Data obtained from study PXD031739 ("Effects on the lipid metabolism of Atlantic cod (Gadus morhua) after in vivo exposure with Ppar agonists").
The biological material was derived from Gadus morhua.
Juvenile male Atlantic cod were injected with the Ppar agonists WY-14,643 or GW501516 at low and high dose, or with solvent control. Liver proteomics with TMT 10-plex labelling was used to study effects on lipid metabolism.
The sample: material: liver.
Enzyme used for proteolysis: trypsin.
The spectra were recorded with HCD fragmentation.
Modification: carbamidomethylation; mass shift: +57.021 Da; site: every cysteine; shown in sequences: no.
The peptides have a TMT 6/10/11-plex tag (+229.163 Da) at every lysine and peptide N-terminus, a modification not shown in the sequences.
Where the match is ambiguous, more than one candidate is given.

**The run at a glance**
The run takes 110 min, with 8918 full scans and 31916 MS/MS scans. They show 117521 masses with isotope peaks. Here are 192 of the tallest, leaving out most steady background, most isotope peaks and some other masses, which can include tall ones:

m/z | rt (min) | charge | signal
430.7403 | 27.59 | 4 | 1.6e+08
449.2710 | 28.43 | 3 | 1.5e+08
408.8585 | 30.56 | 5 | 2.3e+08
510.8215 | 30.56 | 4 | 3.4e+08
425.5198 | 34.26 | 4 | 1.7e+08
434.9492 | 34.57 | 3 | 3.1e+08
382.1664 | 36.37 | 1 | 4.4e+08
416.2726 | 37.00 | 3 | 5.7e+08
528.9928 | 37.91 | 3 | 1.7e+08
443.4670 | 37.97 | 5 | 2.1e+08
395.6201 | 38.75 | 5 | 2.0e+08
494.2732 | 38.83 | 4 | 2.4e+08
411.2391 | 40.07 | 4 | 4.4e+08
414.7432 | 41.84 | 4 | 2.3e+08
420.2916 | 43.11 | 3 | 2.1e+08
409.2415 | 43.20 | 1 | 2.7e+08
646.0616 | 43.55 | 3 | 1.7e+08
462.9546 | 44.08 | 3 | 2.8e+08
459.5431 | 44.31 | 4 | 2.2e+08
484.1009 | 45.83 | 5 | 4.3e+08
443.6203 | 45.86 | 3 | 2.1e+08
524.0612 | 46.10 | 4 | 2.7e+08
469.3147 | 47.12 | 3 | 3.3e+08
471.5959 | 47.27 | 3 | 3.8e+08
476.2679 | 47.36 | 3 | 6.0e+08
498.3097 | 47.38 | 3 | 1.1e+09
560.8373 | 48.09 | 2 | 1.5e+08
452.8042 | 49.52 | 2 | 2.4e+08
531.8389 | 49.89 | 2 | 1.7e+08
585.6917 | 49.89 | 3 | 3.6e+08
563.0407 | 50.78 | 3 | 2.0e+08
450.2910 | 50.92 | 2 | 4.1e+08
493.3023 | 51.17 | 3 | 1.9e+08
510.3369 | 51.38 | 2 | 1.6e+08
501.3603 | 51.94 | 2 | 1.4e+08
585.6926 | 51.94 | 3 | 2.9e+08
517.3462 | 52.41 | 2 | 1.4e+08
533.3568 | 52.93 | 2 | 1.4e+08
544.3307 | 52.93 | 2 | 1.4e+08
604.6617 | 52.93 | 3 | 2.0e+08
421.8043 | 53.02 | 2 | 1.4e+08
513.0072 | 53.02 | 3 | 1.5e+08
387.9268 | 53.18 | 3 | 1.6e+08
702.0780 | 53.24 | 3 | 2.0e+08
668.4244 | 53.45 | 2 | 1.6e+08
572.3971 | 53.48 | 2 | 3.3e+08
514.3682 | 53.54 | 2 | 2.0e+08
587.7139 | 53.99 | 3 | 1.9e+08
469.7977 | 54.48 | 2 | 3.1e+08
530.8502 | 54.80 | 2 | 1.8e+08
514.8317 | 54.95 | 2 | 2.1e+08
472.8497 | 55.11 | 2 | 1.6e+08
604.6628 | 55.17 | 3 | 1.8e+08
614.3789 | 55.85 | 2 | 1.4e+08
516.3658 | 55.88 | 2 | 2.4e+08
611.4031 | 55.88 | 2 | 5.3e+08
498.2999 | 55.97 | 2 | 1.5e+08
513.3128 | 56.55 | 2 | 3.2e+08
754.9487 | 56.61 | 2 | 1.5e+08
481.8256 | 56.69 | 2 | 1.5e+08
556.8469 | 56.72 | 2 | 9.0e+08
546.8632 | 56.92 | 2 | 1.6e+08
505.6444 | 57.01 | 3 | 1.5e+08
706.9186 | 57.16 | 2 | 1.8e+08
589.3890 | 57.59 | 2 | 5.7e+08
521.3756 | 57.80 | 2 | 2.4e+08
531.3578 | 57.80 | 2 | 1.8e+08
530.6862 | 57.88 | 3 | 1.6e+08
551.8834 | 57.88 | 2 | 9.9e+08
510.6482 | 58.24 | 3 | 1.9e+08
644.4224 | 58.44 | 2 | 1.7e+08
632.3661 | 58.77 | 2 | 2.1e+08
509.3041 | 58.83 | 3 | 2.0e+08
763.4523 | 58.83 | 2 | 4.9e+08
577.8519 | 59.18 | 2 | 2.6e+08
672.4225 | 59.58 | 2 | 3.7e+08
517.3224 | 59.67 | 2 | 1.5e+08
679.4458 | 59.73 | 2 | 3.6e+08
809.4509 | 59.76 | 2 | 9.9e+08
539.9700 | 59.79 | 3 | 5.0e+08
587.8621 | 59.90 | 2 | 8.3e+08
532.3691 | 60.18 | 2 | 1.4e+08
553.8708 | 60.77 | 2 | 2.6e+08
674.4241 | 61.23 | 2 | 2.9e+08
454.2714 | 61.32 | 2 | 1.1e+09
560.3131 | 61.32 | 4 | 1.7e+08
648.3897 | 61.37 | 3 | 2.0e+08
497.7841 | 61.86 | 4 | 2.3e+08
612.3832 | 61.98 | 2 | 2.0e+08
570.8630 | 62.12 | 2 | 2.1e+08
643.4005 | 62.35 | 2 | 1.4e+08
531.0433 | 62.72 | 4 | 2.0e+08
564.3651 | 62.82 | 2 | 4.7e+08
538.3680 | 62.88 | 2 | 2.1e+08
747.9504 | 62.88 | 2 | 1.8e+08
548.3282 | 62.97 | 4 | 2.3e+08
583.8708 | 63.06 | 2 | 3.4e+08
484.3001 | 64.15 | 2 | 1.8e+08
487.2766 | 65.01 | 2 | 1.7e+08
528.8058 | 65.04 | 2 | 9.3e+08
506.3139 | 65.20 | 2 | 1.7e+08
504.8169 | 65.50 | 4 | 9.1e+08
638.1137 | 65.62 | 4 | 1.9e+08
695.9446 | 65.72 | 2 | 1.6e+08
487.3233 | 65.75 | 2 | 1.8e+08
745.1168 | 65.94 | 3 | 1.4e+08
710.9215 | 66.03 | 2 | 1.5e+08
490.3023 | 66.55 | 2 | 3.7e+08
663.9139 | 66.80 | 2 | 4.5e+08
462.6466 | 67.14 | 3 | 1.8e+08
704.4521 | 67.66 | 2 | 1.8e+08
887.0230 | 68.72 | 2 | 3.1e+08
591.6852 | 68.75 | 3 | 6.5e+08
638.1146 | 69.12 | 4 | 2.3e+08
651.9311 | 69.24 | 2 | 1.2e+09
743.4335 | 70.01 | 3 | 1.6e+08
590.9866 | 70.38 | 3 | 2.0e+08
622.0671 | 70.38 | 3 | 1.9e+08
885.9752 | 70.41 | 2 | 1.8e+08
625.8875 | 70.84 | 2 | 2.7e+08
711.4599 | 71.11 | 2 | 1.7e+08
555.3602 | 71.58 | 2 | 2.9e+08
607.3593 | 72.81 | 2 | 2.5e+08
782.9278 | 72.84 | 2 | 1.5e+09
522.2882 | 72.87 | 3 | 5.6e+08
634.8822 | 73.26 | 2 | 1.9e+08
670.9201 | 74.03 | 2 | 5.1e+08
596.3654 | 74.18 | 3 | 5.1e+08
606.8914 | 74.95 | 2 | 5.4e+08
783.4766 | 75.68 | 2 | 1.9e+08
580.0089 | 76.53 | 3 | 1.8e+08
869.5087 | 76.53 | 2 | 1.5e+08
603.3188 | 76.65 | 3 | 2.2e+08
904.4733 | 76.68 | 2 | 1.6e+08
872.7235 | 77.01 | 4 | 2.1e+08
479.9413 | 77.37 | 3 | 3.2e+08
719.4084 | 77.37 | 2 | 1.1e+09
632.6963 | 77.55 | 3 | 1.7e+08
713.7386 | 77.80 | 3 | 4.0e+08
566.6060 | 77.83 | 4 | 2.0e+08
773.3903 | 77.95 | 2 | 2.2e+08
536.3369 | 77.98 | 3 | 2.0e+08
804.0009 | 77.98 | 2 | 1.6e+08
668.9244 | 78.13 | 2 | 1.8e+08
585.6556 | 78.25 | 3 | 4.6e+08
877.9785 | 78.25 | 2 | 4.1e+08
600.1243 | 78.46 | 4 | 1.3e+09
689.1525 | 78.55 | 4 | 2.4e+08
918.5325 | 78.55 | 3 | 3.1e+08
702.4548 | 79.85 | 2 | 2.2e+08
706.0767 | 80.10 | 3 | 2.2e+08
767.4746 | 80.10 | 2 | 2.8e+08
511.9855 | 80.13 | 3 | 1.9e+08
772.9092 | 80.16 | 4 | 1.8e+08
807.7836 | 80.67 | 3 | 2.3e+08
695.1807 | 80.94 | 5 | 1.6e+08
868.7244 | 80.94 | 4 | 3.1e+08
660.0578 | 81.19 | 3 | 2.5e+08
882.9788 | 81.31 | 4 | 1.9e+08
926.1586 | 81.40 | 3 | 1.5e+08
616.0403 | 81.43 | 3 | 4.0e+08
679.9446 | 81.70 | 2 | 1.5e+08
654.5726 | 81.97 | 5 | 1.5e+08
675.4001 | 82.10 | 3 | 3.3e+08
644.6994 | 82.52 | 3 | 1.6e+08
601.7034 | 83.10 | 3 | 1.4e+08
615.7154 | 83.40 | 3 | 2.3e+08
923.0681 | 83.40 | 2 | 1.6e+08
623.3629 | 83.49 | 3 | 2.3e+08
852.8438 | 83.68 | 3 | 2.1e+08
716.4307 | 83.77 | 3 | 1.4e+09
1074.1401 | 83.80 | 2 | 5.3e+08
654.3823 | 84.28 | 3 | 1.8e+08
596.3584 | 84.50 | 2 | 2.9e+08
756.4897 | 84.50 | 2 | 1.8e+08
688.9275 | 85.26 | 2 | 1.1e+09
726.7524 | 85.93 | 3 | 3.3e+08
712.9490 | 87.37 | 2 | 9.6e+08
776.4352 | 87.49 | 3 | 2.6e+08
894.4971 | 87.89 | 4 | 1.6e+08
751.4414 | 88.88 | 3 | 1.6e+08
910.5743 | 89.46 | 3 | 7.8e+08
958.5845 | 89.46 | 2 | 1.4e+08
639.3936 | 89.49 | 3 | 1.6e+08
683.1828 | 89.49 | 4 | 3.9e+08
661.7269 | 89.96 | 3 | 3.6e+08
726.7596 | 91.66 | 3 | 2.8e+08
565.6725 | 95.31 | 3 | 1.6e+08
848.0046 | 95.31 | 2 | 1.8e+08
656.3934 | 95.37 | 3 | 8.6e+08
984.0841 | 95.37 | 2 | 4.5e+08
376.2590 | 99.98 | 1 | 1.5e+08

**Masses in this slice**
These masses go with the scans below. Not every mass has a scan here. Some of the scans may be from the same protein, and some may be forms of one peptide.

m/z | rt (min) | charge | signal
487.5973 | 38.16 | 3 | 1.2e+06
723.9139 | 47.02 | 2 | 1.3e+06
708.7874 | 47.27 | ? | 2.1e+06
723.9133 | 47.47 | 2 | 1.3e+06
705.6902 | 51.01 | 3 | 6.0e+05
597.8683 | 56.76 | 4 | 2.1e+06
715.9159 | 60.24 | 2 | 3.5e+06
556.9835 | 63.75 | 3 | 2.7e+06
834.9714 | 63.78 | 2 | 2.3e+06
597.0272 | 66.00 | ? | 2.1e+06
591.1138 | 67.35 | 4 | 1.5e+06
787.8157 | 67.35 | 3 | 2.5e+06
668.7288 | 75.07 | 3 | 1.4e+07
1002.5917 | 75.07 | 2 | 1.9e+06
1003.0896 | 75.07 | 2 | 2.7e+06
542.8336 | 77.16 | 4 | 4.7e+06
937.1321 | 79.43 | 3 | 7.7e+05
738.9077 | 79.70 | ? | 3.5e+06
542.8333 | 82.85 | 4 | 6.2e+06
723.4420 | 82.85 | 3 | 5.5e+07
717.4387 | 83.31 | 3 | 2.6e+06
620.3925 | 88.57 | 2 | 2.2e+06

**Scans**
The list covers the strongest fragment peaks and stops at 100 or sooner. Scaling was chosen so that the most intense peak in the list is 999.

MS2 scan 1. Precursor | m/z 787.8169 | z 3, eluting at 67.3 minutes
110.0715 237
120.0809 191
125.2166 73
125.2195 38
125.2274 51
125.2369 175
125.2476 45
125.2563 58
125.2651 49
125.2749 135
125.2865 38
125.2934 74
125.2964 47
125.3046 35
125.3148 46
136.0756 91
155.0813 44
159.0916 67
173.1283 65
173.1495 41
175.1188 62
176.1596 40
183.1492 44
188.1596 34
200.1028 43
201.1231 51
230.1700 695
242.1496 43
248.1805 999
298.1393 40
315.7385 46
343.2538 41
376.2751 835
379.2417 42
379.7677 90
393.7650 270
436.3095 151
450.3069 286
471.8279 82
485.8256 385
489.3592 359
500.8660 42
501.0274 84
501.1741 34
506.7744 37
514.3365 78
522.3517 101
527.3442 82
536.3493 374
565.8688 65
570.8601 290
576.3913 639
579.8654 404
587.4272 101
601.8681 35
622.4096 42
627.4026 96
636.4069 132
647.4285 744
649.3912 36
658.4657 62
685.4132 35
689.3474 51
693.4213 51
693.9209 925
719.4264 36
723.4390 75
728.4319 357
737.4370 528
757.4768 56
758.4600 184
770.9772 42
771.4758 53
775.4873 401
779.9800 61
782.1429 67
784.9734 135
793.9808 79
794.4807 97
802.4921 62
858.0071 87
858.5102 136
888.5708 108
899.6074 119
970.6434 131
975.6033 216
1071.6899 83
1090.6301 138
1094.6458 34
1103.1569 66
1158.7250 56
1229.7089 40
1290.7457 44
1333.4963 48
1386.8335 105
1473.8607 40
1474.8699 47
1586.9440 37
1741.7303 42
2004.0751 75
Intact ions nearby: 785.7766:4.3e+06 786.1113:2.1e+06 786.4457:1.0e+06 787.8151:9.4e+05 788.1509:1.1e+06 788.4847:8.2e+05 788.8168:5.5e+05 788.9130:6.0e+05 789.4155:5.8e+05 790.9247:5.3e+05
Matched peaks:
- y1+ +K, 376.2751
- y2+ +I, 489.3592
- y3+ +S, 576.3913
- y4+ +A, 647.4285
- y5+ +Q, 775.4873
- y6+ +L, 888.5708
- y7+ +S, 975.6033
- y8+ +D, 1090.6301
- y10+ +SL, 1290.7457
- b1+ +K, 587.4272
- b2+ +A, 658.4657
- b3++ +Q, 393.7650
- b4+ +L, 899.6074
- b4++, 450.3069
- b5+ +A, 970.6434
- b5++, 485.8256
- b6+ +T, 1071.6899
- b6++, 536.3493
- b7+ +S, 1158.7250
- b7++, 579.8654
- b8++ +L, 636.4069
- b9+ +D, 1386.8335
- b9++, 693.9209
- b10+ +S, 1473.8607
- b10++, 737.4370
- b11+ +L, 1586.9440
- b11++, 793.9808
- b12++ +Q, 858.0071
- y5-H2O+, 757.4768
- y5-NH3+, 758.4600
- y5-H2O++, 379.2417
- b6-H2O++, 527.3442
- b7-H2O++, 570.8601
- b8-H2O++, 627.4026
- b9-NH3++, 685.4132
- b10-H2O++, 728.4319
- b11-H2O++, 784.9734
- prec-NH3+++, 782.1429
- int. SL-CO, 173.1283
- int. AQ, 200.1028
- int. SL, 201.1231
- int. QL, 242.1496
- whole tag, 230.1700
- b11++ M+1, 794.4807
- b12++ M+1, 858.5102
- b10+ M+1, 1474.8699
Call: KAQLATSLDSLQASIK
Probability: 0.99
Other possibilities: none

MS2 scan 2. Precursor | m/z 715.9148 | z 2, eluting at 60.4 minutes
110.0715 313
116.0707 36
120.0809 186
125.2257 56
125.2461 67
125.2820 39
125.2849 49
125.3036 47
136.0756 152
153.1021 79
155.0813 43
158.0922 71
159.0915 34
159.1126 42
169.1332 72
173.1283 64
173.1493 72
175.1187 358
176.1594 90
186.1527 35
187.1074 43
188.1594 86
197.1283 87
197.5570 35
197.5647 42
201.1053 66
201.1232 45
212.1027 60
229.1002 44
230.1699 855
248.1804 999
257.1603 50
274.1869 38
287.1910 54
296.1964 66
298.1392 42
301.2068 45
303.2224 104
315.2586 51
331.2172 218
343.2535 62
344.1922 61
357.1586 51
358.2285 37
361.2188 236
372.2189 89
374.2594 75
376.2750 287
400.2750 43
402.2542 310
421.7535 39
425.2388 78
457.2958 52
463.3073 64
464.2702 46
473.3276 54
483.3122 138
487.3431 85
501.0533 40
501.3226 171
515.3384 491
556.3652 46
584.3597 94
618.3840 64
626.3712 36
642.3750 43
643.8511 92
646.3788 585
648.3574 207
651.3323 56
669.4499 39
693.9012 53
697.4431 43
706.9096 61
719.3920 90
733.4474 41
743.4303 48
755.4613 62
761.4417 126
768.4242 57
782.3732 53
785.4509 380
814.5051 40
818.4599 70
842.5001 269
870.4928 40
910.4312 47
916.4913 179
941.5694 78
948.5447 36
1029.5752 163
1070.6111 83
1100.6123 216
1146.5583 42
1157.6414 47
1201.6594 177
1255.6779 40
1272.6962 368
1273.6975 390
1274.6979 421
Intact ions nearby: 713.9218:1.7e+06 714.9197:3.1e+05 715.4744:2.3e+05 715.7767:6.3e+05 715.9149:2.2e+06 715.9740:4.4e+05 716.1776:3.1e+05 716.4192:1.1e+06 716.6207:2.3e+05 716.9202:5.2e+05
Matched peaks:
- y1+ +R, 175.1187
- y2+ +V, 274.1869
- y3+ +S, 361.2188
- y7+, 785.4509
- y8+ +M, 916.4913
- y9+ +L, 1029.5752
- y10+ +A, 1100.6123
- b1+ +T, 331.2172
- b2+ +A, 402.2542
- b3+ +L, 515.3384
- b4+ +M, 646.3788
- b5+ +P, 743.4303
- b6+ +V, 842.5001
- b7+ +V, 941.5694
- b8+ +E, 1070.6111
- b9+ +S, 1157.6414
- y1-NH3+, 158.0922
- y2-NH3+, 257.1603
- y3-NH3+, 344.1922
- y7-NH3+, 768.4242
- a1+, 303.2224
- a2+, 374.2594
- a3+, 487.3431
- a4+, 618.3840
- a6+, 814.5051
- prec-H2O++, 706.9096
- int. PVV, 296.1964
- int. PVVE, 425.2388
- whole tag, 230.1699
Call: TALMPVVESVR
Probability: 0.99
Other possibilities: none

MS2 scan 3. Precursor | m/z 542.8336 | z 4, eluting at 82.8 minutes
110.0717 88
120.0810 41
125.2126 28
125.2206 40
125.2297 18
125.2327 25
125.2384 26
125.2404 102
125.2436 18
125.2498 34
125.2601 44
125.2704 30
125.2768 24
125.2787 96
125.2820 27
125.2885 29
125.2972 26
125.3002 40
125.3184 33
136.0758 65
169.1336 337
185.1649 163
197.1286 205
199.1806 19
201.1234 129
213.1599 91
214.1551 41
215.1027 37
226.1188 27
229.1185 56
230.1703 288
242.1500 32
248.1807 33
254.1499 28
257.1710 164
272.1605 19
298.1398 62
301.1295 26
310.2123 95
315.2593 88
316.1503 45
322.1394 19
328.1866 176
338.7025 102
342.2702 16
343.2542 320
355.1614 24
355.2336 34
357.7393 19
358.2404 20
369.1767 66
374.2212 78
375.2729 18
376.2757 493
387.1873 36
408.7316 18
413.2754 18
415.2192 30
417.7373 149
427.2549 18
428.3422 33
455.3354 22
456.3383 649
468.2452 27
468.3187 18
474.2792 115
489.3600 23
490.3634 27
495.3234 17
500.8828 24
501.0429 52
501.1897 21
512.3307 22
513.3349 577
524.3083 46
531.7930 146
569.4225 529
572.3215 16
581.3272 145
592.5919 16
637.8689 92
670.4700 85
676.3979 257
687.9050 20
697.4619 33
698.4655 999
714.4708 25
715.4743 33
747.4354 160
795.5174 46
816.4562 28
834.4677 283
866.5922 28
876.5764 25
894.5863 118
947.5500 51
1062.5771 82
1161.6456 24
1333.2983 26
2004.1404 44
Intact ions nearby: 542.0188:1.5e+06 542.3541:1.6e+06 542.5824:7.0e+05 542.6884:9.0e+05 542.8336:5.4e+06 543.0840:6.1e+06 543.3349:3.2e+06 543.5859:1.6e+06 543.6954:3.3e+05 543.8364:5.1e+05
Matched peaks:
- y1+ +K, 376.2757
- y2+ +H, 513.3349
- y2++, 257.1710
- y3+ +Y, 676.3979
- y3++, 338.7025
- y4+ +A, 747.4354
- y4++, 374.2212
- y5+ +S, 834.4677
- y5++, 417.7373
- y6+ +I, 947.5500
- y6++, 474.2792
- y7+ +D, 1062.5771
- y7++, 531.7930
- y8+ +V, 1161.6456
- y8++, 581.3272
- y9++ +L, 637.8689
- b1+ +I, 343.2542
- b2+ +L, 456.3383
- b3+ +L, 569.4225
- b4+ +E, 698.4655
- b5+ +P, 795.5174
- b6+ +V, 894.5863
- y2-H2O+, 495.3234
- y5-H2O+, 816.4562
- y5-H2O++, 408.7316
- y8-H2O++, 572.3215
- b6-H2O+, 876.5764
- a1+, 315.2593
- a2+, 428.3422
- a4+, 670.4700
- a6+, 866.5922
- int. PV-CO, 169.1336
- int. VL-CO, 185.1649
- int. PV, 197.1286
- int. IS, 201.1234
- int. VL, 213.1599
- int. VD, 215.1027
- int. DI, 229.1185
- int. ISA-H2O, 254.1499
- int. ISA, 272.1605
- int. DIS-H2O, 298.1398
- int. YH, 301.1295
- int. PVL, 310.2123
- int. DIS, 316.1503
- int. SAY, 322.1394
- int. LVD, 328.1866
- int. DISA, 387.1873
- int. VDIS, 415.2192
- int. VLVD, 427.2549
- int. PVLVD, 524.3083
- H immonium, 110.0717
- Y immonium, 136.0758
- whole tag, 230.1703
Call: ILLEPVLVDISAYHK
Probability: 0.99
Other possibilities: none

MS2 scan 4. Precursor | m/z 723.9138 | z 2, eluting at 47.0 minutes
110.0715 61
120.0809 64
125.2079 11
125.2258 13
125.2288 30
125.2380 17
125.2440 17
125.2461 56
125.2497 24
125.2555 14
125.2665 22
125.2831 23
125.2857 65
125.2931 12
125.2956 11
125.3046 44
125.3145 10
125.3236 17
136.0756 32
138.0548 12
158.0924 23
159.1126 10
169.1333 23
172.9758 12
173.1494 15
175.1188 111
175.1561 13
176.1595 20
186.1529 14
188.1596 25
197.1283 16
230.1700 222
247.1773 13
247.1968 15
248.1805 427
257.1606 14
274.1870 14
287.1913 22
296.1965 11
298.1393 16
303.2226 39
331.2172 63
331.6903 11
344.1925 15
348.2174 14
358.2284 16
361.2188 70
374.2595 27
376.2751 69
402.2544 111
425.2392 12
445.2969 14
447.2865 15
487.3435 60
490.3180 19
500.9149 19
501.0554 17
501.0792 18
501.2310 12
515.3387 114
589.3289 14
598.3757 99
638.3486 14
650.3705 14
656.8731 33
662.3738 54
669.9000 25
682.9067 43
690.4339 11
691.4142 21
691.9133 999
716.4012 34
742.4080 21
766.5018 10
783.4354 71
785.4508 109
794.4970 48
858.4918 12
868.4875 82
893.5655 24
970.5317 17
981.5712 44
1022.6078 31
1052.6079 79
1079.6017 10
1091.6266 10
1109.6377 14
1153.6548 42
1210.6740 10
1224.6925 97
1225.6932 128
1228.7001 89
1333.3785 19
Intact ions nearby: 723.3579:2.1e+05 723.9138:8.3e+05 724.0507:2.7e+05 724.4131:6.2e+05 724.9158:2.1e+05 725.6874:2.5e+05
Against scan 2, the neutral mass is about 16.00 Da heavier. Shared peaks include that scan's b1+, b2+, b3+, y1+, y2+, y3+ and y7+. Shifted by that mass: scan 2's b4+ to 662.3738, b6+ to 858.4918.
Matched peaks:
- y1+ +R, 175.1188
- y2+ +V, 274.1870
- y3+ +S, 361.2188
- y5+ +VE, 589.3289
- y7+ +PV, 785.4508
- b1+ +T, 331.2172
- b2+ +A, 402.2544
- b3+ +L, 515.3387
- b4+ +M[Oxidation], 662.3738
- b6+ +PV, 858.4918
- y1-NH3+, 158.0924
- y2-NH3+, 257.1606
- y3-NH3+, 344.1925
- y8-CH4SO+, 868.4875
- y9-CH4SO+, 981.5712
- y10-CH4SO+, 1052.6079
- b4-CH4SO+, 598.3757
- b6-CH4SO+, 794.4970
- b7-CH4SO+, 893.5655
- b8-CH4SO+, 1022.6078
- b9-CH4SO+, 1109.6377
- a1+, 303.2226
- a2+, 374.2595
- a3+, 487.3435
- prec-CH4SO++, 691.9133
- whole tag, 230.1700
Call: TALM[Oxidation]PVVESVR
Probability: 0.99
Other possibilities: none

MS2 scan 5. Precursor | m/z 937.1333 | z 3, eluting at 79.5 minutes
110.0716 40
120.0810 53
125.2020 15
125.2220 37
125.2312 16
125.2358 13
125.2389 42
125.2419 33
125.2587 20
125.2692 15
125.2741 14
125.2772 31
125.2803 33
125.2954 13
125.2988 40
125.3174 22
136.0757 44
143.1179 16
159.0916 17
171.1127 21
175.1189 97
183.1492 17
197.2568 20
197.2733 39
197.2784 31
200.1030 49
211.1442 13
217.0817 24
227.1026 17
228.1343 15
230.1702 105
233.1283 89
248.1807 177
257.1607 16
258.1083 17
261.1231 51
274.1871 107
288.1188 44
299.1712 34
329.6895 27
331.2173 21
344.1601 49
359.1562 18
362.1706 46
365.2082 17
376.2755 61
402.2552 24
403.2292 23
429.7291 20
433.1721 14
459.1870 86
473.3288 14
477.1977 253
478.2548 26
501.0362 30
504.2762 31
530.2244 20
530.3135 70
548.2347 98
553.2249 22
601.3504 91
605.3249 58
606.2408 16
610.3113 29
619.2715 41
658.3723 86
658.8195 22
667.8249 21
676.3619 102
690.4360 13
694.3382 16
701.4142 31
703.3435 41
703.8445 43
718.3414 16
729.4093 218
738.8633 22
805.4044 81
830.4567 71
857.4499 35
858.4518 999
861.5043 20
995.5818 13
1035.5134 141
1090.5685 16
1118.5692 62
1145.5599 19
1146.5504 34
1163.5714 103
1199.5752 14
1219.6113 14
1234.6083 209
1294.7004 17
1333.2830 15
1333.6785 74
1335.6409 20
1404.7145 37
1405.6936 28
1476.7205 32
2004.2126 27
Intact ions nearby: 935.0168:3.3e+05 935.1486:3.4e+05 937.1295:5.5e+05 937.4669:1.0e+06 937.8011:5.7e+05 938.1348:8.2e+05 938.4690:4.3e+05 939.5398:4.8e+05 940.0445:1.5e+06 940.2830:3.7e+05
Matched peaks:
- y1+ +R, 175.1189
- y2+ +V, 274.1871
- y3+ +E, 403.2292
- y4+ +T, 504.2762
- y5+ +T, 605.3249
- y6+ +A, 676.3619
- y7+ +E, 805.4044
- y9+ +VM, 1035.5134
- y10+ +Q, 1163.5714
- y11+ +A, 1234.6083
- y12+ +V, 1333.6785
- y13+ +A, 1404.7145
- b1+ +T, 331.2173
- b2+ +A, 402.2552
- b3+ +Q, 530.3135
- b4+ +A, 601.3504
- b5+ +G, 658.3723
- b6+ +A, 729.4093
- b7+ +E, 858.4518
- b9+ +PY, 1118.5692
- b10+ +T, 1219.6113
- b13+ +DAA, 1476.7205
- y2-NH3+, 257.1607
- y10-H2O+, 1145.5599
- y10-NH3+, 1146.5504
- a6+, 701.4142
- a7+, 830.4567
- a9+, 1090.5685
- int. AV-CO, 143.1179
- int. AV, 171.1127
- int. AQ, 200.1030
- int. TD, 217.0817
- int. EP, 227.1026
- int. QV, 228.1343
- int. PY-CO, 233.1283
- int. GAE, 258.1083
- int. PY, 261.1231
- int. TDA, 288.1188
- int. VAQ, 299.1712
- int. PYT-H2O, 344.1601
- int. TDAA, 359.1562
- int. PYT, 362.1706
- int. MEAT, 433.1721
- int. PYTD, 477.1977
- int. PYTDA, 548.2347
- int. PYTDAA, 619.2715
- Y immonium, 136.0757
- whole tag, 230.1702
Call: TAQAGAEPYTDAAVAQVMEATTEVR
Probability: 0.99
Other possibilities: none

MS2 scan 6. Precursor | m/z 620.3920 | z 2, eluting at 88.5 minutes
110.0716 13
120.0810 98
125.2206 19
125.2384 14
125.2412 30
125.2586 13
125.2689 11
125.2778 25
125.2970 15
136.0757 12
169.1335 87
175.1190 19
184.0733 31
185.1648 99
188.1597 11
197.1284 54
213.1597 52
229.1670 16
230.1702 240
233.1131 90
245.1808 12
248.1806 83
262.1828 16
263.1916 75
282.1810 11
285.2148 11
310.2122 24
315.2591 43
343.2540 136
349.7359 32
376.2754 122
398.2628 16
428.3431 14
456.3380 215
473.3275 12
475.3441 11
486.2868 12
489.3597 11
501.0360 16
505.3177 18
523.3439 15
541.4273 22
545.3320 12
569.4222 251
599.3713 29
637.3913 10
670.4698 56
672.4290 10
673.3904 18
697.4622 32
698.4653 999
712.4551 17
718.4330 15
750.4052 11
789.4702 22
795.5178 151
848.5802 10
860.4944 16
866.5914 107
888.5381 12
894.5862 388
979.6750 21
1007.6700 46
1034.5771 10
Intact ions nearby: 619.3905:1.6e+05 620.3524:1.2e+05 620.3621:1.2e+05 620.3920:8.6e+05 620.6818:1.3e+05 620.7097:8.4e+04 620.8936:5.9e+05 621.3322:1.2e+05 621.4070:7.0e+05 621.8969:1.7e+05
Compared with scan 3, the neutral mass is about 928.54 Da lighter. Recurring here: scan 3's b1+, b2+, b3+, b4+, b5+ and b6+. Moved by the same mass: that scan's y8+ to 233.1131 (y2+ here).
Matched peaks:
- y2+ +VD, 233.1131
- b1+ +I, 343.2540
- b2+ +L, 456.3380
- b3+ +L, 569.4222
- b4+ +E, 698.4653
- b5+ +P, 795.5178
- b6+ +V, 894.5862
- b7+ +L, 1007.6700
- a1+, 315.2591
- a2+, 428.3431
- a3+, 541.4273
- a4+, 670.4698
- a6+, 866.5914
- a7+, 979.6750
- int. PV-CO, 169.1335
- int. VL-CO, 185.1648
- int. PV, 197.1284
- int. VL, 213.1597
- int. PVL, 310.2122
- whole tag, 230.1702
Call: ILLEPVLVD
Probability: 0.99
Other possibilities: none

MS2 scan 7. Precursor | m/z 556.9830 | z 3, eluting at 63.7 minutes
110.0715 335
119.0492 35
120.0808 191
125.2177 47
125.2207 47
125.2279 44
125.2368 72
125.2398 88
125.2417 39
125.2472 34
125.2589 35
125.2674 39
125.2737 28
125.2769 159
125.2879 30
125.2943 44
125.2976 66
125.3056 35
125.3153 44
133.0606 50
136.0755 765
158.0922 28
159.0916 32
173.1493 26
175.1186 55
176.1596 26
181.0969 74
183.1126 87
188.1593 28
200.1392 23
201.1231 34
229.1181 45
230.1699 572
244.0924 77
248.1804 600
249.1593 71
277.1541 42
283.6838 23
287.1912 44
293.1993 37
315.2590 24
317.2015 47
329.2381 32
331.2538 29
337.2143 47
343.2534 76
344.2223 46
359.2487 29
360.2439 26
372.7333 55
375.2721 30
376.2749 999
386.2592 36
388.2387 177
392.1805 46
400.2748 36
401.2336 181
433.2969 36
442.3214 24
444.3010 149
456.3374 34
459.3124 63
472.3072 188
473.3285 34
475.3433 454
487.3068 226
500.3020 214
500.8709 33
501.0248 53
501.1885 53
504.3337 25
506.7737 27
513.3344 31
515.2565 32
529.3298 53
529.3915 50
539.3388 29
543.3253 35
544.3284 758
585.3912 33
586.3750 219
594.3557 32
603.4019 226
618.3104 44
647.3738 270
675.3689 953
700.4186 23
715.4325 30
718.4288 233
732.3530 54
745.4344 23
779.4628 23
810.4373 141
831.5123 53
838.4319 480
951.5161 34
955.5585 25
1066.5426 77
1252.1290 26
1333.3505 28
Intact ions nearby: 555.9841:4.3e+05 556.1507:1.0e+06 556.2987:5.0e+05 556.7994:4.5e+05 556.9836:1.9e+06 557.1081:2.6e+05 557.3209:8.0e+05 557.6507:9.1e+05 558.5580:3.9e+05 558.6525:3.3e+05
Matched peaks:
- y1+ +K, 376.2749
- y2+ +V, 475.3433
- y3+ +Q, 603.4019
- y4+ +D, 718.4288
- y5+ +L, 831.5123
- b1+ +S, 317.2015
- b2+ +A, 388.2387
- b3+ +V, 487.3068
- b4+ +G, 544.3284
- b5+ +M, 675.3689
- b6+ +Y, 838.4319
- b7+ +L, 951.5161
- b8+ +D, 1066.5426
- y1-NH3+, 359.2487
- y3-H2O+, 585.3912
- y3-NH3+, 586.3750
- y4-H2O+, 700.4186
- a2+, 360.2439
- a3+, 459.3124
- a5+, 647.3738
- a6+, 810.4373
- int. LD-CO, 201.1231
- int. LD, 229.1181
- int. DQ, 244.0924
- int. YL-CO, 249.1593
- int. YL, 277.1541
- int. YLD, 392.1805
- Y immonium, 136.0755
- whole tag, 230.1699
Call: SAVGMYLDQVK
Probability: 0.99
Other possibilities: none

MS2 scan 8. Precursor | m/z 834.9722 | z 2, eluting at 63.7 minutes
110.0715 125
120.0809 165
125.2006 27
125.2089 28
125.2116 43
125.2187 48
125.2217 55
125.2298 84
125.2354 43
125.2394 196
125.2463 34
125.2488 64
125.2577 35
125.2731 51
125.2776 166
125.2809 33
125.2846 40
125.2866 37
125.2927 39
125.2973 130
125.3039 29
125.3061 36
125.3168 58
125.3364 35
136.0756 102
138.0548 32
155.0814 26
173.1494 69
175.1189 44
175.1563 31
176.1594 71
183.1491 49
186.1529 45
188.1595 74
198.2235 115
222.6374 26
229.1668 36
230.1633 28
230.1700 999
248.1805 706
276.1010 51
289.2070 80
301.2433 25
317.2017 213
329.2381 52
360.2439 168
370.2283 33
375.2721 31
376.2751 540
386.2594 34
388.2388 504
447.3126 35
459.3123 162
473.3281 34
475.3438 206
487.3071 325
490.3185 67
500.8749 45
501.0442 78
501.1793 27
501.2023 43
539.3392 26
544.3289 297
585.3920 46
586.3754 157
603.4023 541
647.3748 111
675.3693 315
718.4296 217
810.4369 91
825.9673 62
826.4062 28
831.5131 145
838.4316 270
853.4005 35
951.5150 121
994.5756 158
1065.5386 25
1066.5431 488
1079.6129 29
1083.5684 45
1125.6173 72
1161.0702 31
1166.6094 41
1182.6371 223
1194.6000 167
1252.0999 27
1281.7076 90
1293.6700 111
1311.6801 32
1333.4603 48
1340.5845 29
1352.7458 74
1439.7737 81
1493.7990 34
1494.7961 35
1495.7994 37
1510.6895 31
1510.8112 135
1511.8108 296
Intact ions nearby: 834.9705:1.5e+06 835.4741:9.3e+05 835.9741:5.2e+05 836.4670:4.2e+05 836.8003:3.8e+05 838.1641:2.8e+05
The same neutral mass as scan 7, in a different charge state and at about the same time. Recurring here: that scan's b6+, b7+, b8+, y1+, y2+, y3+, y4+ and y5+.
Matched peaks:
- y1+ +K, 376.2751
- y2+ +V, 475.3438
- y3+ +Q, 603.4023
- y4+ +D, 718.4296
- y5+ +L, 831.5131
- y6+ +Y, 994.5756
- y7+ +M, 1125.6173
- y8+ +G, 1182.6371
- y9+ +V, 1281.7076
- y10+ +A, 1352.7458
- b1+ +S, 317.2017
- b2+ +A, 388.2388
- b3+ +V, 487.3071
- b4+ +G, 544.3289
- b5+ +M, 675.3693
- b6+ +Y, 838.4316
- b7+ +L, 951.5150
- b8+ +D, 1066.5431
- b9+ +Q, 1194.6000
- b10+ +V, 1293.6700
- y3-H2O+, 585.3920
- y3-NH3+, 586.3754
- b2-H2O+, 370.2283
- a1+, 289.2070
- a2+, 360.2439
- a3+, 459.3123
- a5+, 647.3748
- a6+, 810.4369
- a9+, 1166.6094
- prec-H2O++, 825.9673
- Y immonium, 136.0756
- whole tag, 230.1700
Call: SAVGMYLDQVK
Probability: 0.99
Other possibilities: none

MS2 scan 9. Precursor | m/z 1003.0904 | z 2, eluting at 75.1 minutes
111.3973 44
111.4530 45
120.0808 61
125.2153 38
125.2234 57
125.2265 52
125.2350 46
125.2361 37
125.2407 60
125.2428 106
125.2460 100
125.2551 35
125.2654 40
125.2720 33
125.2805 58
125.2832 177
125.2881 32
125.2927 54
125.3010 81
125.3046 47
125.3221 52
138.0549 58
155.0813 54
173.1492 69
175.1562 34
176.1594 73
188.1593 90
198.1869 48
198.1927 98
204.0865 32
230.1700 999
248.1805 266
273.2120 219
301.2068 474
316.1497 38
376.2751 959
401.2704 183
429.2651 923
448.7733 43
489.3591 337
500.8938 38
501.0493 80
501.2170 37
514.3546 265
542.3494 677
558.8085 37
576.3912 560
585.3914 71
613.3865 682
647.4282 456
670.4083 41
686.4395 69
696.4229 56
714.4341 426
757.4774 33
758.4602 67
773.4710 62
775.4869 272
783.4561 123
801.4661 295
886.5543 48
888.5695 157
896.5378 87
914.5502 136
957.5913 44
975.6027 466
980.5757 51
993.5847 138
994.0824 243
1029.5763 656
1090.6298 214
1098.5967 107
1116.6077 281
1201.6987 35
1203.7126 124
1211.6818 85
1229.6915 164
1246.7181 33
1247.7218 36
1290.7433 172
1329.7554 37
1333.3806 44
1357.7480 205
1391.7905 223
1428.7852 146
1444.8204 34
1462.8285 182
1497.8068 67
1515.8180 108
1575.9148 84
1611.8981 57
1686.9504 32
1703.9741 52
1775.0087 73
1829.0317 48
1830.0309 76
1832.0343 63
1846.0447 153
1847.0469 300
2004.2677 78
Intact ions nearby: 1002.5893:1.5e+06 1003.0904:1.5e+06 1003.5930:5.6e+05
Matched peaks:
- y1+ +K, 376.2751
- y2+ +I, 489.3591
- y3+ +S, 576.3912
- y4+ +A, 647.4282
- y5+ +Q, 775.4869
- y6+ +L, 888.5695
- y7+ +S, 975.6027
- y8+ +D, 1090.6298
- y9+ +L, 1203.7126
- y10+ +S, 1290.7433
- y11+ +T, 1391.7905
- y12+ +A, 1462.8285
- y13+ +L, 1575.9148
- y14+ +Q, 1703.9741
- b1+ +A, 301.2068
- b2+ +Q, 429.2651
- b3+ +L, 542.3494
- b4+ +A, 613.3865
- b5+ +T, 714.4341
- b6+ +S, 801.4661
- b7+ +L, 914.5502
- b8+ +D, 1029.5763
- b9+ +S, 1116.6077
- b10+ +L, 1229.6915
- b11+ +Q, 1357.7480
- b12+ +A, 1428.7852
- b13+ +S, 1515.8180
- y5-H2O+, 757.4774
- y5-NH3+, 758.4602
- y7-H2O+, 957.5913
- y12-H2O+, 1444.8204
- y14-NH3+, 1686.9504
- b5-H2O+, 696.4229
- b6-H2O+, 783.4561
- b7-H2O+, 896.5378
- b9-H2O+, 1098.5967
- b10-H2O+, 1211.6818
- b13-H2O+, 1497.8068
- a1+, 273.2120
- a2+, 401.2704
- a3+, 514.3546
- a4+, 585.3914
- a5+, 686.4395
- a6+, 773.4710
- a7+, 886.5543
- a10+, 1201.6987
- a11+, 1329.7554
- prec-H2O++, 993.5847
- prec-NH3++, 994.0824
- int. SLD, 316.1497
- whole tag, 230.1700
Call: AQLATSLDSLQASIK selected as M+1
Probability: 0.99
Other possibilities: none

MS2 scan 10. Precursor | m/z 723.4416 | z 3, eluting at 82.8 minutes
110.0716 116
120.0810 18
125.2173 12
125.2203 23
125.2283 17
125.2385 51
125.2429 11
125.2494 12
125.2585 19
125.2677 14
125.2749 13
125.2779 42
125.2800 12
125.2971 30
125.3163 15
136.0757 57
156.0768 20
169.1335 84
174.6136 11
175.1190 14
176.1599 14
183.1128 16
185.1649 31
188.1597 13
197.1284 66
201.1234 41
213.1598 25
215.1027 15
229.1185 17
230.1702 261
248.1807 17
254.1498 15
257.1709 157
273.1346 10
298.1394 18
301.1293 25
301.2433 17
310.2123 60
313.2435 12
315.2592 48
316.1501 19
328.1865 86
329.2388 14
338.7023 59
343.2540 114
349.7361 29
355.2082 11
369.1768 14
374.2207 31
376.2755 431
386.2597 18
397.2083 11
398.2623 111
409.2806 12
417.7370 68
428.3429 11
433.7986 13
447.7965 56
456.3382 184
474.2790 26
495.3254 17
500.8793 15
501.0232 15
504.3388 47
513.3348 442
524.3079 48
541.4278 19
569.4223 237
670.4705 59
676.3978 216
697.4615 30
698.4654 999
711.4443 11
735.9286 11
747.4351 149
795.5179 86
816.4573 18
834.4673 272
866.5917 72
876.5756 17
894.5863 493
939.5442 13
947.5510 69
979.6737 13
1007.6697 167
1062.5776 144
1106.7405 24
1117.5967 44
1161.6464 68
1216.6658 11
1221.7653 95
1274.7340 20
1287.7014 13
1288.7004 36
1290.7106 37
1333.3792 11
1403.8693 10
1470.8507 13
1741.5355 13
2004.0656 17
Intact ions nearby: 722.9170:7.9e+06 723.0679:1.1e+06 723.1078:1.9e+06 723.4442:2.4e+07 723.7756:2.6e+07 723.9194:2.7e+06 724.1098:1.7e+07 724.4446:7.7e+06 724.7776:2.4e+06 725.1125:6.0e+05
Same neutral mass as scan 3, at another charge and at about the same time. The peaks in common include scan 3's y4+, y4++, y5+, y5++, y6+, y6++, y7+ and y8+.
Matched peaks:
- y1+ +K, 376.2755
- y2+ +H, 513.3348
- y2++, 257.1709
- y3+ +Y, 676.3978
- y3++, 338.7023
- y4+ +A, 747.4351
- y4++, 374.2207
- y5+ +S, 834.4673
- y5++, 417.7370
- y6+ +I, 947.5510
- y6++, 474.2790
- y7+ +D, 1062.5776
- y8+ +V, 1161.6464
- y9+ +L, 1274.7340
- y11+ +PV, 1470.8507
- y11++, 735.9286
- b1+ +I, 343.2540
- b2+ +L, 456.3382
- b3+ +L, 569.4223
- b4+ +E, 698.4654
- b5+ +P, 795.5179
- b6+ +V, 894.5863
- b7+ +L, 1007.6697
- b8+ +V, 1106.7405
- b9+ +D, 1221.7653
- y2-H2O+, 495.3254
- y5-H2O+, 816.4573
- b6-H2O+, 876.5756
- b11-H2O+, 1403.8693
- a1+, 315.2592
- a2+, 428.3429
- a3+, 541.4278
- a4+, 670.4705
- a6+, 866.5917
- a7+, 979.6737
- int. PV-CO, 169.1335
- int. IS-H2O, 183.1128
- int. VL-CO, 185.1649
- int. PV, 197.1284
- int. IS, 201.1234
- int. VL, 213.1598
- int. VD, 215.1027
- int. DI, 229.1185
- int. YH-CO, 273.1346
- int. DIS-H2O, 298.1394
- int. YH, 301.1293
- int. PVL, 310.2123
- int. DIS, 316.1501
- int. LVD, 328.1865
- int. PVLV, 409.2806
- int. PVLVD, 524.3079
- H immonium, 110.0716
- Y immonium, 136.0757
- whole tag, 230.1702
Call: ILLEPVLVDISAYHK
Probability: 0.99
Other possibilities: none

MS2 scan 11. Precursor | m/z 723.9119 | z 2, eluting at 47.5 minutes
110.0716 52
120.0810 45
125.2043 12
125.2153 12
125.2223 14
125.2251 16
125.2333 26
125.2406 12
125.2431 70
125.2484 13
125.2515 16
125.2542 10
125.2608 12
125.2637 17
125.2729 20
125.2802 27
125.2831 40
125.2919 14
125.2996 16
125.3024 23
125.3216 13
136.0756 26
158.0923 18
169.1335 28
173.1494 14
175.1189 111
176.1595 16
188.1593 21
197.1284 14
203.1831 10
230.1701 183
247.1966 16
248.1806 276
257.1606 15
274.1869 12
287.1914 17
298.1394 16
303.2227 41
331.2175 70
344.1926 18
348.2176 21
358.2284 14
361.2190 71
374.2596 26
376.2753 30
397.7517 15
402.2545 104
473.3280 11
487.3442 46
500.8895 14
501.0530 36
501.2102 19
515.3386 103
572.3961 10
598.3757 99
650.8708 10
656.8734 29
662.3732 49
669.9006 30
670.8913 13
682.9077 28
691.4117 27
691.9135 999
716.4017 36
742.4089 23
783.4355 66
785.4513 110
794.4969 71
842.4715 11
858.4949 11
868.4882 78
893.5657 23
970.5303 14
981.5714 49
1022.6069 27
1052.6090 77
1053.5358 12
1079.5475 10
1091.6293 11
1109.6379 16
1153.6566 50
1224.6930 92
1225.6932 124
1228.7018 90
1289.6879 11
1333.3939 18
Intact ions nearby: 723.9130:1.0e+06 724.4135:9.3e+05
Same precursor as scan 4. The peaks in common include scan 4's b2+, b3+, b4+, b6+, y1+, y2+, y3+ and y7+.
Matched peaks:
- y1+ +R, 175.1189
- y2+ +V, 274.1869
- y3+ +S, 361.2190
- y7+, 785.4513
- b1+ +T, 331.2175
- b2+ +A, 402.2545
- b3+ +L, 515.3386
- b4+ +M[Oxidation], 662.3732
- b6+ +PV, 858.4949
- y1-NH3+, 158.0923
- y2-NH3+, 257.1606
- y3-NH3+, 344.1926
- y8-CH4SO+, 868.4882
- y9-CH4SO+, 981.5714
- y10-CH4SO+, 1052.6090
- b4-CH4SO+, 598.3757
- b6-CH4SO+, 794.4969
- b7-CH4SO+, 893.5657
- b8-CH4SO+, 1022.6069
- b9-CH4SO+, 1109.6379
- a1+, 303.2227
- a2+, 374.2596
- a3+, 487.3442
- prec-CH4SO++, 691.9135
- whole tag, 230.1701
Call: TALM[Oxidation]PVVESVR
Probability: 0.99
Other possibilities: none

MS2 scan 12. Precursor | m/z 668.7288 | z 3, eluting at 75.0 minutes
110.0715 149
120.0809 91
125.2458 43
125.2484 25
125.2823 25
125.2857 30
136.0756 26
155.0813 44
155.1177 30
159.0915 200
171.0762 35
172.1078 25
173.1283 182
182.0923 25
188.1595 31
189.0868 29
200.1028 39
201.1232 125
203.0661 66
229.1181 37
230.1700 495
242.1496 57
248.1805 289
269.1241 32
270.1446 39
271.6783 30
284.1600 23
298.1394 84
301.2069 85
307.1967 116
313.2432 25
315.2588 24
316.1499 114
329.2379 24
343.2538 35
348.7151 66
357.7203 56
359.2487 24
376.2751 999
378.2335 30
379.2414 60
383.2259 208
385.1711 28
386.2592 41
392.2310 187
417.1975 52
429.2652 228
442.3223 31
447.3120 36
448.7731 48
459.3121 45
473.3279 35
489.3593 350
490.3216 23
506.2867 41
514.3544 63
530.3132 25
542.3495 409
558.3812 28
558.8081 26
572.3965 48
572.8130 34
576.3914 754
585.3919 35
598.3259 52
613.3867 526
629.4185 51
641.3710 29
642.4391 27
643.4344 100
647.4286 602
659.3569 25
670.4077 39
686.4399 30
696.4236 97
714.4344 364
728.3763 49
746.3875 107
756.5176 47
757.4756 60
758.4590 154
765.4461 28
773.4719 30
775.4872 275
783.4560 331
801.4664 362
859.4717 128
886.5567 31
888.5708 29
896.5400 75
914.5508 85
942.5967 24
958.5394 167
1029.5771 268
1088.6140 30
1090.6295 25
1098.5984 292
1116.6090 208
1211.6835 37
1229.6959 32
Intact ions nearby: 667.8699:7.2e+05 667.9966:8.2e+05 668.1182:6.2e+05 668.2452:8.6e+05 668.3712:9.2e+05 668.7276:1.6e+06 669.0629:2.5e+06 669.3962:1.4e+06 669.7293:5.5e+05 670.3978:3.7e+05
Against scan 1, this peptide measures about 357.26 Da lighter. Shared peaks include that scan's y1+, y2+, y3+, y4+, y5+, y6+ and y8+. Moved by the same mass: that scan's b2+ to 301.2069 (b1+ here), b4+ to 542.3495 (b3+ here), b5+ to 613.3867 (b4+ here), b6+ to 714.4344 (b5+ here), b7+ to 801.4664 (b6+ here).
Matched peaks:
- y1+ +K, 376.2751
- y2+ +I, 489.3593
- y3+ +S, 576.3914
- y4+ +A, 647.4286
- y5+ +Q, 775.4872
- y6+ +L, 888.5708
- y8+ +DS, 1090.6295
- b1+ +A, 301.2069
- b2+ +Q, 429.2652
- b3+ +L, 542.3495
- b4+ +A, 613.3867
- b5+ +T, 714.4344
- b6+ +S, 801.4664
- b7+ +L, 914.5508
- b8+ +D, 1029.5771
- b9+ +S, 1116.6090
- b10+ +L, 1229.6959
- y1-NH3+, 359.2487
- y3-H2O+, 558.3812
- y4-H2O+, 629.4185
- y5-H2O+, 757.4756
- y5-NH3+, 758.4590
- y5-H2O++, 379.2414
- b5-H2O+, 696.4236
- b6-H2O+, 783.4560
- b7-H2O+, 896.5400
- b9-H2O+, 1098.5984
- b10-H2O+, 1211.6835
- a3+, 514.3544
- a4+, 585.3919
- a5+, 686.4399
- a6+, 773.4719
- a7+, 886.5567
- a9+, 1088.6140
- int. TS-H2O, 171.0762
- int. QA-CO, 172.1078
- int. SL-CO, 173.1283
- int. TS, 189.0868
- int. QA, 200.1028
- int. SL, 201.1232
- int. DS, 203.0661
- int. LD, 229.1181
- int. QL, 242.1496
- int. SLD-H2O, 298.1394
- int. SLD, 316.1499
- int. TSLD, 417.1975
- whole tag, 230.1700
Call: AQLATSLDSLQASIK
Probability: 0.99
Other possibilities: none

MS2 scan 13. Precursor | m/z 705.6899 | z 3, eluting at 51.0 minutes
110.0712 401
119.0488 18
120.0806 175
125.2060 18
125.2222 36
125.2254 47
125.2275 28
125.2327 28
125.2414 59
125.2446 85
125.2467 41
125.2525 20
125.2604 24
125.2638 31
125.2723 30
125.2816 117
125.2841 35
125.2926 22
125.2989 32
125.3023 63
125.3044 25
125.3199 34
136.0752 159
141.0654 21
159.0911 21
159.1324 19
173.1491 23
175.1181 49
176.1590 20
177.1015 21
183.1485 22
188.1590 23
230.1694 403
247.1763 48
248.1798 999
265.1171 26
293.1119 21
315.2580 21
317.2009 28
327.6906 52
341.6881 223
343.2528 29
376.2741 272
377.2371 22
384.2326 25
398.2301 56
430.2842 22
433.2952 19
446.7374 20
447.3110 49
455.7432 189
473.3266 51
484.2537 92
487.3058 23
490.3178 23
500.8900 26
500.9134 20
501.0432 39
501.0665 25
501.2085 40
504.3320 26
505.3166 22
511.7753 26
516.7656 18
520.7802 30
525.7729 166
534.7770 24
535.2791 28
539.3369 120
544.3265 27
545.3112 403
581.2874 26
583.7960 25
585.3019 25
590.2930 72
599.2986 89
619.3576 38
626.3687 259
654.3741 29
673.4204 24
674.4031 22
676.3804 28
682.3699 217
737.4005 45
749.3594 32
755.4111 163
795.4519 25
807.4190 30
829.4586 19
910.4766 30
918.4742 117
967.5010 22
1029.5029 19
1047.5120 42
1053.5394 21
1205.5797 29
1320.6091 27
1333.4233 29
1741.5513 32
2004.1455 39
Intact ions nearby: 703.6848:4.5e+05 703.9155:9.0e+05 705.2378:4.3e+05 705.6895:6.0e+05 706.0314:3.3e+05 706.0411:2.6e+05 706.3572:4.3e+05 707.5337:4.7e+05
Matched peaks:
- y1+ +K, 376.2741
- y2+ +Y, 539.3369
- y3+ +S, 626.3687
- y4+ +E, 755.4111
- y5+ +Y, 918.4742
- y6+ +E, 1047.5120
- y8+ +GT, 1205.5797
- y9+ +D, 1320.6091
- b1+ +S, 317.2009
- b2+ +L, 430.2842
- b3+ +D, 545.3112
- b4+ +H, 682.3699
- b4++, 341.6881
- b5+ +L, 795.4519
- b5++, 398.2301
- b6+ +D, 910.4766
- b6++, 455.7432
- b7+ +G, 967.5010
- b7++, 484.2537
- b8++ +T, 534.7770
- b9++ +E, 599.2986
- y4-H2O+, 737.4005
- y6-H2O+, 1029.5029
- b6-H2O++, 446.7374
- b8-H2O++, 525.7729
- b9-H2O++, 590.2930
- a4+, 654.3741
- int. EY-CO, 265.1171
- int. EY, 293.1119
- H immonium, 110.0712
- Y immonium, 136.0752
- whole tag, 230.1694
- b8++ M+1, 535.2791
Call: SLDHLDGTEYESYK
Probability: 0.99
Other possibilities: none

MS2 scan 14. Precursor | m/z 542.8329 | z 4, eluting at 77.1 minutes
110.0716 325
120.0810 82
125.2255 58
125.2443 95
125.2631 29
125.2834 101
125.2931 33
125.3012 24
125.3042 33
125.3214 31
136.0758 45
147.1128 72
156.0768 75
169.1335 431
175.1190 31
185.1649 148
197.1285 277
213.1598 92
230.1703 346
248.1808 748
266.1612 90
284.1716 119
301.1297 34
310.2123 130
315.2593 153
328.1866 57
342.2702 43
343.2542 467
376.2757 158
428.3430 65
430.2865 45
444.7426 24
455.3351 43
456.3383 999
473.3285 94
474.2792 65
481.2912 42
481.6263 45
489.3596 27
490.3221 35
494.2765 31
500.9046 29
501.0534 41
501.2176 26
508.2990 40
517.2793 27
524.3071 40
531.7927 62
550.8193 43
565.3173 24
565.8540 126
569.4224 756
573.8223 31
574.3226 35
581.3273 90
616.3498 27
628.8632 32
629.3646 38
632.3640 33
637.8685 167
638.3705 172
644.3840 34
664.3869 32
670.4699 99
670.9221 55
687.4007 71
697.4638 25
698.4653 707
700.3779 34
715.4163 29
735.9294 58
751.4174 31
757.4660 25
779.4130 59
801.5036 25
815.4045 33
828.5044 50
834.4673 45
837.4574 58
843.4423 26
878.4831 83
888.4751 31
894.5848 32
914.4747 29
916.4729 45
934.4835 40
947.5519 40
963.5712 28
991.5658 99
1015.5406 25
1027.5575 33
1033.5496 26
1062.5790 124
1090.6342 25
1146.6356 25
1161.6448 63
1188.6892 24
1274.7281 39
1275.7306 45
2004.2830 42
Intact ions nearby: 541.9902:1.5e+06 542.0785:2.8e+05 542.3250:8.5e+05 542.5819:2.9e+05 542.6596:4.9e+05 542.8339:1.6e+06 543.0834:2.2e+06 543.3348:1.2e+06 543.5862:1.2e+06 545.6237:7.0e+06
Same neutral mass as scan 10, at another charge, but 6 min earlier. Recurring here: scan 10's y1+, y5+, y6+, y6++, y7+, y8+, y9+ and y11++.
Matched peaks:
- y1+ +K, 376.2757
- y5+, 834.4673
- y6+ +I, 947.5519
- y6++, 474.2792
- y7+ +D, 1062.5790
- y7++, 531.7927
- y8+ +V, 1161.6448
- y8++, 581.3273
- y9+ +L, 1274.7281
- y9++, 637.8685
- y10++ +V, 687.4007
- y11++ +P, 735.9294
- b1+ +I, 343.2542
- b2+ +L, 456.3383
- b3+ +L, 569.4224
- b4+ +E, 698.4653
- b6+ +PV, 894.5848
- y9-H2O++, 628.8632
- a1+, 315.2593
- a2+, 428.3430
- a4+, 670.4699
- int. PV-CO, 169.1335
- int. VL-CO, 185.1649
- int. PV, 197.1285
- int. VL, 213.1598
- int. YH, 301.1297
- int. PVL, 310.2123
- int. LVD, 328.1866
- int. PVLVD, 524.3071
- H immonium, 110.0716
- Y immonium, 136.0758
- whole tag, 230.1703
- y9-H2O++ M+1, 629.3646
- y9++ M+1, 638.3705
- y9+ M+1, 1275.7306
Call: ILLEPVLVDISAYHK
Probability: 0.99
Other possibilities: none

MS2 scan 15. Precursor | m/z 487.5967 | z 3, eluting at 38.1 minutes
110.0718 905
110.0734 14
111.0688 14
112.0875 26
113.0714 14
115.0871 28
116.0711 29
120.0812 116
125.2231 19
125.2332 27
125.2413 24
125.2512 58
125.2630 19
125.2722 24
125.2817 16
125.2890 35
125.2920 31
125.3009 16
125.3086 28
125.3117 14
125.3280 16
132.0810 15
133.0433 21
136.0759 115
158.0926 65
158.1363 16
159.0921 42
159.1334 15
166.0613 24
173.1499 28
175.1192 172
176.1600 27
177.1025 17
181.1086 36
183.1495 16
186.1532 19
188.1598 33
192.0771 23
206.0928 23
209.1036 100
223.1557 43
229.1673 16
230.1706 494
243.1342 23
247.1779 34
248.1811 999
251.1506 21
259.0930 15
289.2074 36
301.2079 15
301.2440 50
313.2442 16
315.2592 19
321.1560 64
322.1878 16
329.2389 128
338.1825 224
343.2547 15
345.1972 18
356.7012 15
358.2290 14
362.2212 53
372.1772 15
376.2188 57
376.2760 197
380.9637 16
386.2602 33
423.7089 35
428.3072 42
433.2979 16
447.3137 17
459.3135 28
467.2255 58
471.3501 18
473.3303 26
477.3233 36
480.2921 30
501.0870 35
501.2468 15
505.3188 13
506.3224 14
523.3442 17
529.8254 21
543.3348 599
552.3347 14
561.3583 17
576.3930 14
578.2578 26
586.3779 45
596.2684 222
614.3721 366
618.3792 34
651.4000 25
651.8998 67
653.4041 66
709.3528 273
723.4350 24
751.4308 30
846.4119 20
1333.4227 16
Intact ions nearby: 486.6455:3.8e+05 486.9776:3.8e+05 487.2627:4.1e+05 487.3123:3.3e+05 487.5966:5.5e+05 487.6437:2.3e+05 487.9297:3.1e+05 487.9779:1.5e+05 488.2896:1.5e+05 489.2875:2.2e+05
Matched peaks:
- y1+ +R, 175.1192
- y2+ +Y, 338.1825
- y3+ +E, 467.2255
- y4+ +E, 596.2684
- y5+ +I, 709.3528
- y6+ +H, 846.4119
- y6++, 423.7089
- b1+ +V, 329.2389
- b2+ +V, 428.3072
- b3+ +D, 543.3348
- b4+ +A, 614.3721
- b5+ +H, 751.4308
- b5++, 376.2188
- y1-NH3+, 158.0926
- y2-NH3+, 321.1560
- y4-H2O+, 578.2578
- a1+, 301.2440
- a4+, 586.3779
- a5+, 723.4350
- int. AH-CO, 181.1086
- int. AH, 209.1036
- int. HI-CO, 223.1557
- int. IE, 243.1342
- int. HI, 251.1506
- int. EE, 259.0930
- int. AHI, 322.1878
- int. IEE, 372.1772
- H immonium, 110.0718
- R-NH3 immonium, 112.0875
- Y immonium, 136.0759
- whole tag, 230.1706
Call: VVDAHIEEYR selected as M+1
Probability: 0.99
Other possibilities: none

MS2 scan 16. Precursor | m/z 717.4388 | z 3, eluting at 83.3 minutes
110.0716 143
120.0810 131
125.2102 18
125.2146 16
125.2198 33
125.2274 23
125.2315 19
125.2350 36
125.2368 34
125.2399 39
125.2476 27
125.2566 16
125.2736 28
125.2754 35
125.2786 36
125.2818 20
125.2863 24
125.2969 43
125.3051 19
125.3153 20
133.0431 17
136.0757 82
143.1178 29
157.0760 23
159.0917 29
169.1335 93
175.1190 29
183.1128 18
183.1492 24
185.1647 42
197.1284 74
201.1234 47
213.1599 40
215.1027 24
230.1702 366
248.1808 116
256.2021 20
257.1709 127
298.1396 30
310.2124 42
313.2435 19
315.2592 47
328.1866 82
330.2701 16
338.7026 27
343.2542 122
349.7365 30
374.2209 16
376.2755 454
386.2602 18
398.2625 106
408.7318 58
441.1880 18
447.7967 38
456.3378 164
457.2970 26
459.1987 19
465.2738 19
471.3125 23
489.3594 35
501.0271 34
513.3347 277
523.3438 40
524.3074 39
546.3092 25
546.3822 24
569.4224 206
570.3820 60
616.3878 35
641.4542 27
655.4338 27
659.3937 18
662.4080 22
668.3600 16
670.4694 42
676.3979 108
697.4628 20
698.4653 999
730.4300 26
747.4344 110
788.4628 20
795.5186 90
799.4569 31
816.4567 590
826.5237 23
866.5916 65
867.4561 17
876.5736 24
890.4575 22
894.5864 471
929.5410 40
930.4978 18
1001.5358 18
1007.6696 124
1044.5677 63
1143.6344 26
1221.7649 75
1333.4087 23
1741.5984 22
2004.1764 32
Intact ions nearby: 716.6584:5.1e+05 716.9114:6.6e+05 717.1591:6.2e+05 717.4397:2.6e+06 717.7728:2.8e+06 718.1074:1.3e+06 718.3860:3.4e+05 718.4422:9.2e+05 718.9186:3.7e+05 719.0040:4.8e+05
Against scan 14, this peptide measures about 18.01 Da lighter. Recurring here: that scan's b1+, b2+, b3+, b4+, b6+ and y1+. Moved by the same mass, divided by the ion's charge: that scan's y5+ to 816.4567, y6+ to 929.5410, y6++ to 465.2738, y7+ to 1044.5677, y8+ to 1143.6344.
Matched peaks:
- y1+ +K, 376.2755
- y2+ +H, 513.3347
- y2++, 257.1709
- y3+ +Y, 676.3979
- y3++, 338.7026
- y4+ +A, 747.4344
- y4++, 374.2209
- y5+ +S[Dehydrated], 816.4567
- y5++, 408.7318
- y6+ +I, 929.5410
- y6++, 465.2738
- y7+ +D, 1044.5677
- y8+ +V, 1143.6344
- b1+ +I, 343.2542
- b2+ +L, 456.3378
- b3+ +L, 569.4224
- b4+ +E, 698.4653
- b5+ +P, 795.5186
- b6+ +V, 894.5864
- b7+ +L, 1007.6696
- b9+ +VD, 1221.7649
- b6-H2O+, 876.5736
- a1+, 315.2592
- a4+, 670.4694
- a6+, 866.5916
- int. PV-CO, 169.1335
- int. IS[Dehydrated], 183.1128
- int. VL-CO, 185.1647
- int. PV, 197.1284
- int. VL, 213.1599
- int. VD, 215.1027
- int. DIS[Dehydrated], 298.1396
- int. PVL, 310.2124
- int. LVD, 328.1866
- int. S[Dehydrated]AYH, 441.1880
- int. PVLVD, 524.3074
- H immonium, 110.0716
- Y immonium, 136.0757
- whole tag, 230.1702
Call: ILLEPVLVDIS[Dehydrated]AYHK
Probability: 0.90
Other possibilities: none

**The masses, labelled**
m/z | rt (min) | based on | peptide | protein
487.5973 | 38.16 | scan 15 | VVDAHIEEYR selected as M+1 | Apolipoprotein A-I (A0A8C4Z1V4)
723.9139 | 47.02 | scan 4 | TALM[Oxidation]PVVESVR | Apolipoprotein A-I (A0A8C4Z1V4)
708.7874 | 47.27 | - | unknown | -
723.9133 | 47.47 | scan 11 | TALM[Oxidation]PVVESVR | Apolipoprotein A-I (A0A8C4Z1V4)
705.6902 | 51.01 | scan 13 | SLDHLDGTEYESYK | Apolipoprotein A-I (A0A8C4Z1V4)
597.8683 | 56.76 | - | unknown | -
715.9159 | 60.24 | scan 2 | TALMPVVESVR | Apolipoprotein A-I (A0A8C4Z1V4)
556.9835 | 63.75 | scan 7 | SAVGMYLDQVK | Apolipoprotein A-I (A0A8C4Z1V4)
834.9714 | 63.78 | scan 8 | SAVGMYLDQVK | Apolipoprotein A-I (A0A8C4Z1V4)
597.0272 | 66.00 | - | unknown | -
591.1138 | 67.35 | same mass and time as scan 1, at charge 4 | KAQLATSLDSLQASIK | Apolipoprotein A-I (A0A8C4Z1V4)
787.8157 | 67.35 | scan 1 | KAQLATSLDSLQASIK | Apolipoprotein A-I (A0A8C4Z1V4)
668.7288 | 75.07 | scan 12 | AQLATSLDSLQASIK | Apolipoprotein A-I (A0A8C4Z1V4)
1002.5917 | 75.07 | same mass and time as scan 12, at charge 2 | AQLATSLDSLQASIK | Apolipoprotein A-I (A0A8C4Z1V4)
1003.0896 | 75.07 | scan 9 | AQLATSLDSLQASIK selected as M+1 | Apolipoprotein A-I (A0A8C4Z1V4)
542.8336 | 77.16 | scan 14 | ILLEPVLVDISAYHK | Apolipoprotein A-I (A0A8C4Z1V4)
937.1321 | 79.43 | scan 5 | TAQAGAEPYTDAAVAQVMEATTEVR | Apolipoprotein A-I (A0A8C4Z1V4)
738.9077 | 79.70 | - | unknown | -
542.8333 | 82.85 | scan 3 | ILLEPVLVDISAYHK | Apolipoprotein A-I (A0A8C4Z1V4)
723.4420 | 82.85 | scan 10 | ILLEPVLVDISAYHK | Apolipoprotein A-I (A0A8C4Z1V4)
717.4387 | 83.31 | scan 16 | ILLEPVLVDIS[Dehydrated]AYHK | Apolipoprotein A-I (A0A8C4Z1V4)
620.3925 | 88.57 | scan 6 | ILLEPVLVD | Apolipoprotein A-I (A0A8C4Z1V4)

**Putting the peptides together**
- Scans 1, 2, 3, 4, 5, 6, 7, 8, 9, 10, 11, 12, 13, 14, 15 and 16: 9 peptides of Apolipoprotein A-I (A0A8C4Z1V4). These scans cover residues 66-76, 82-135, 159-183 and 213-223 of its 307 residues.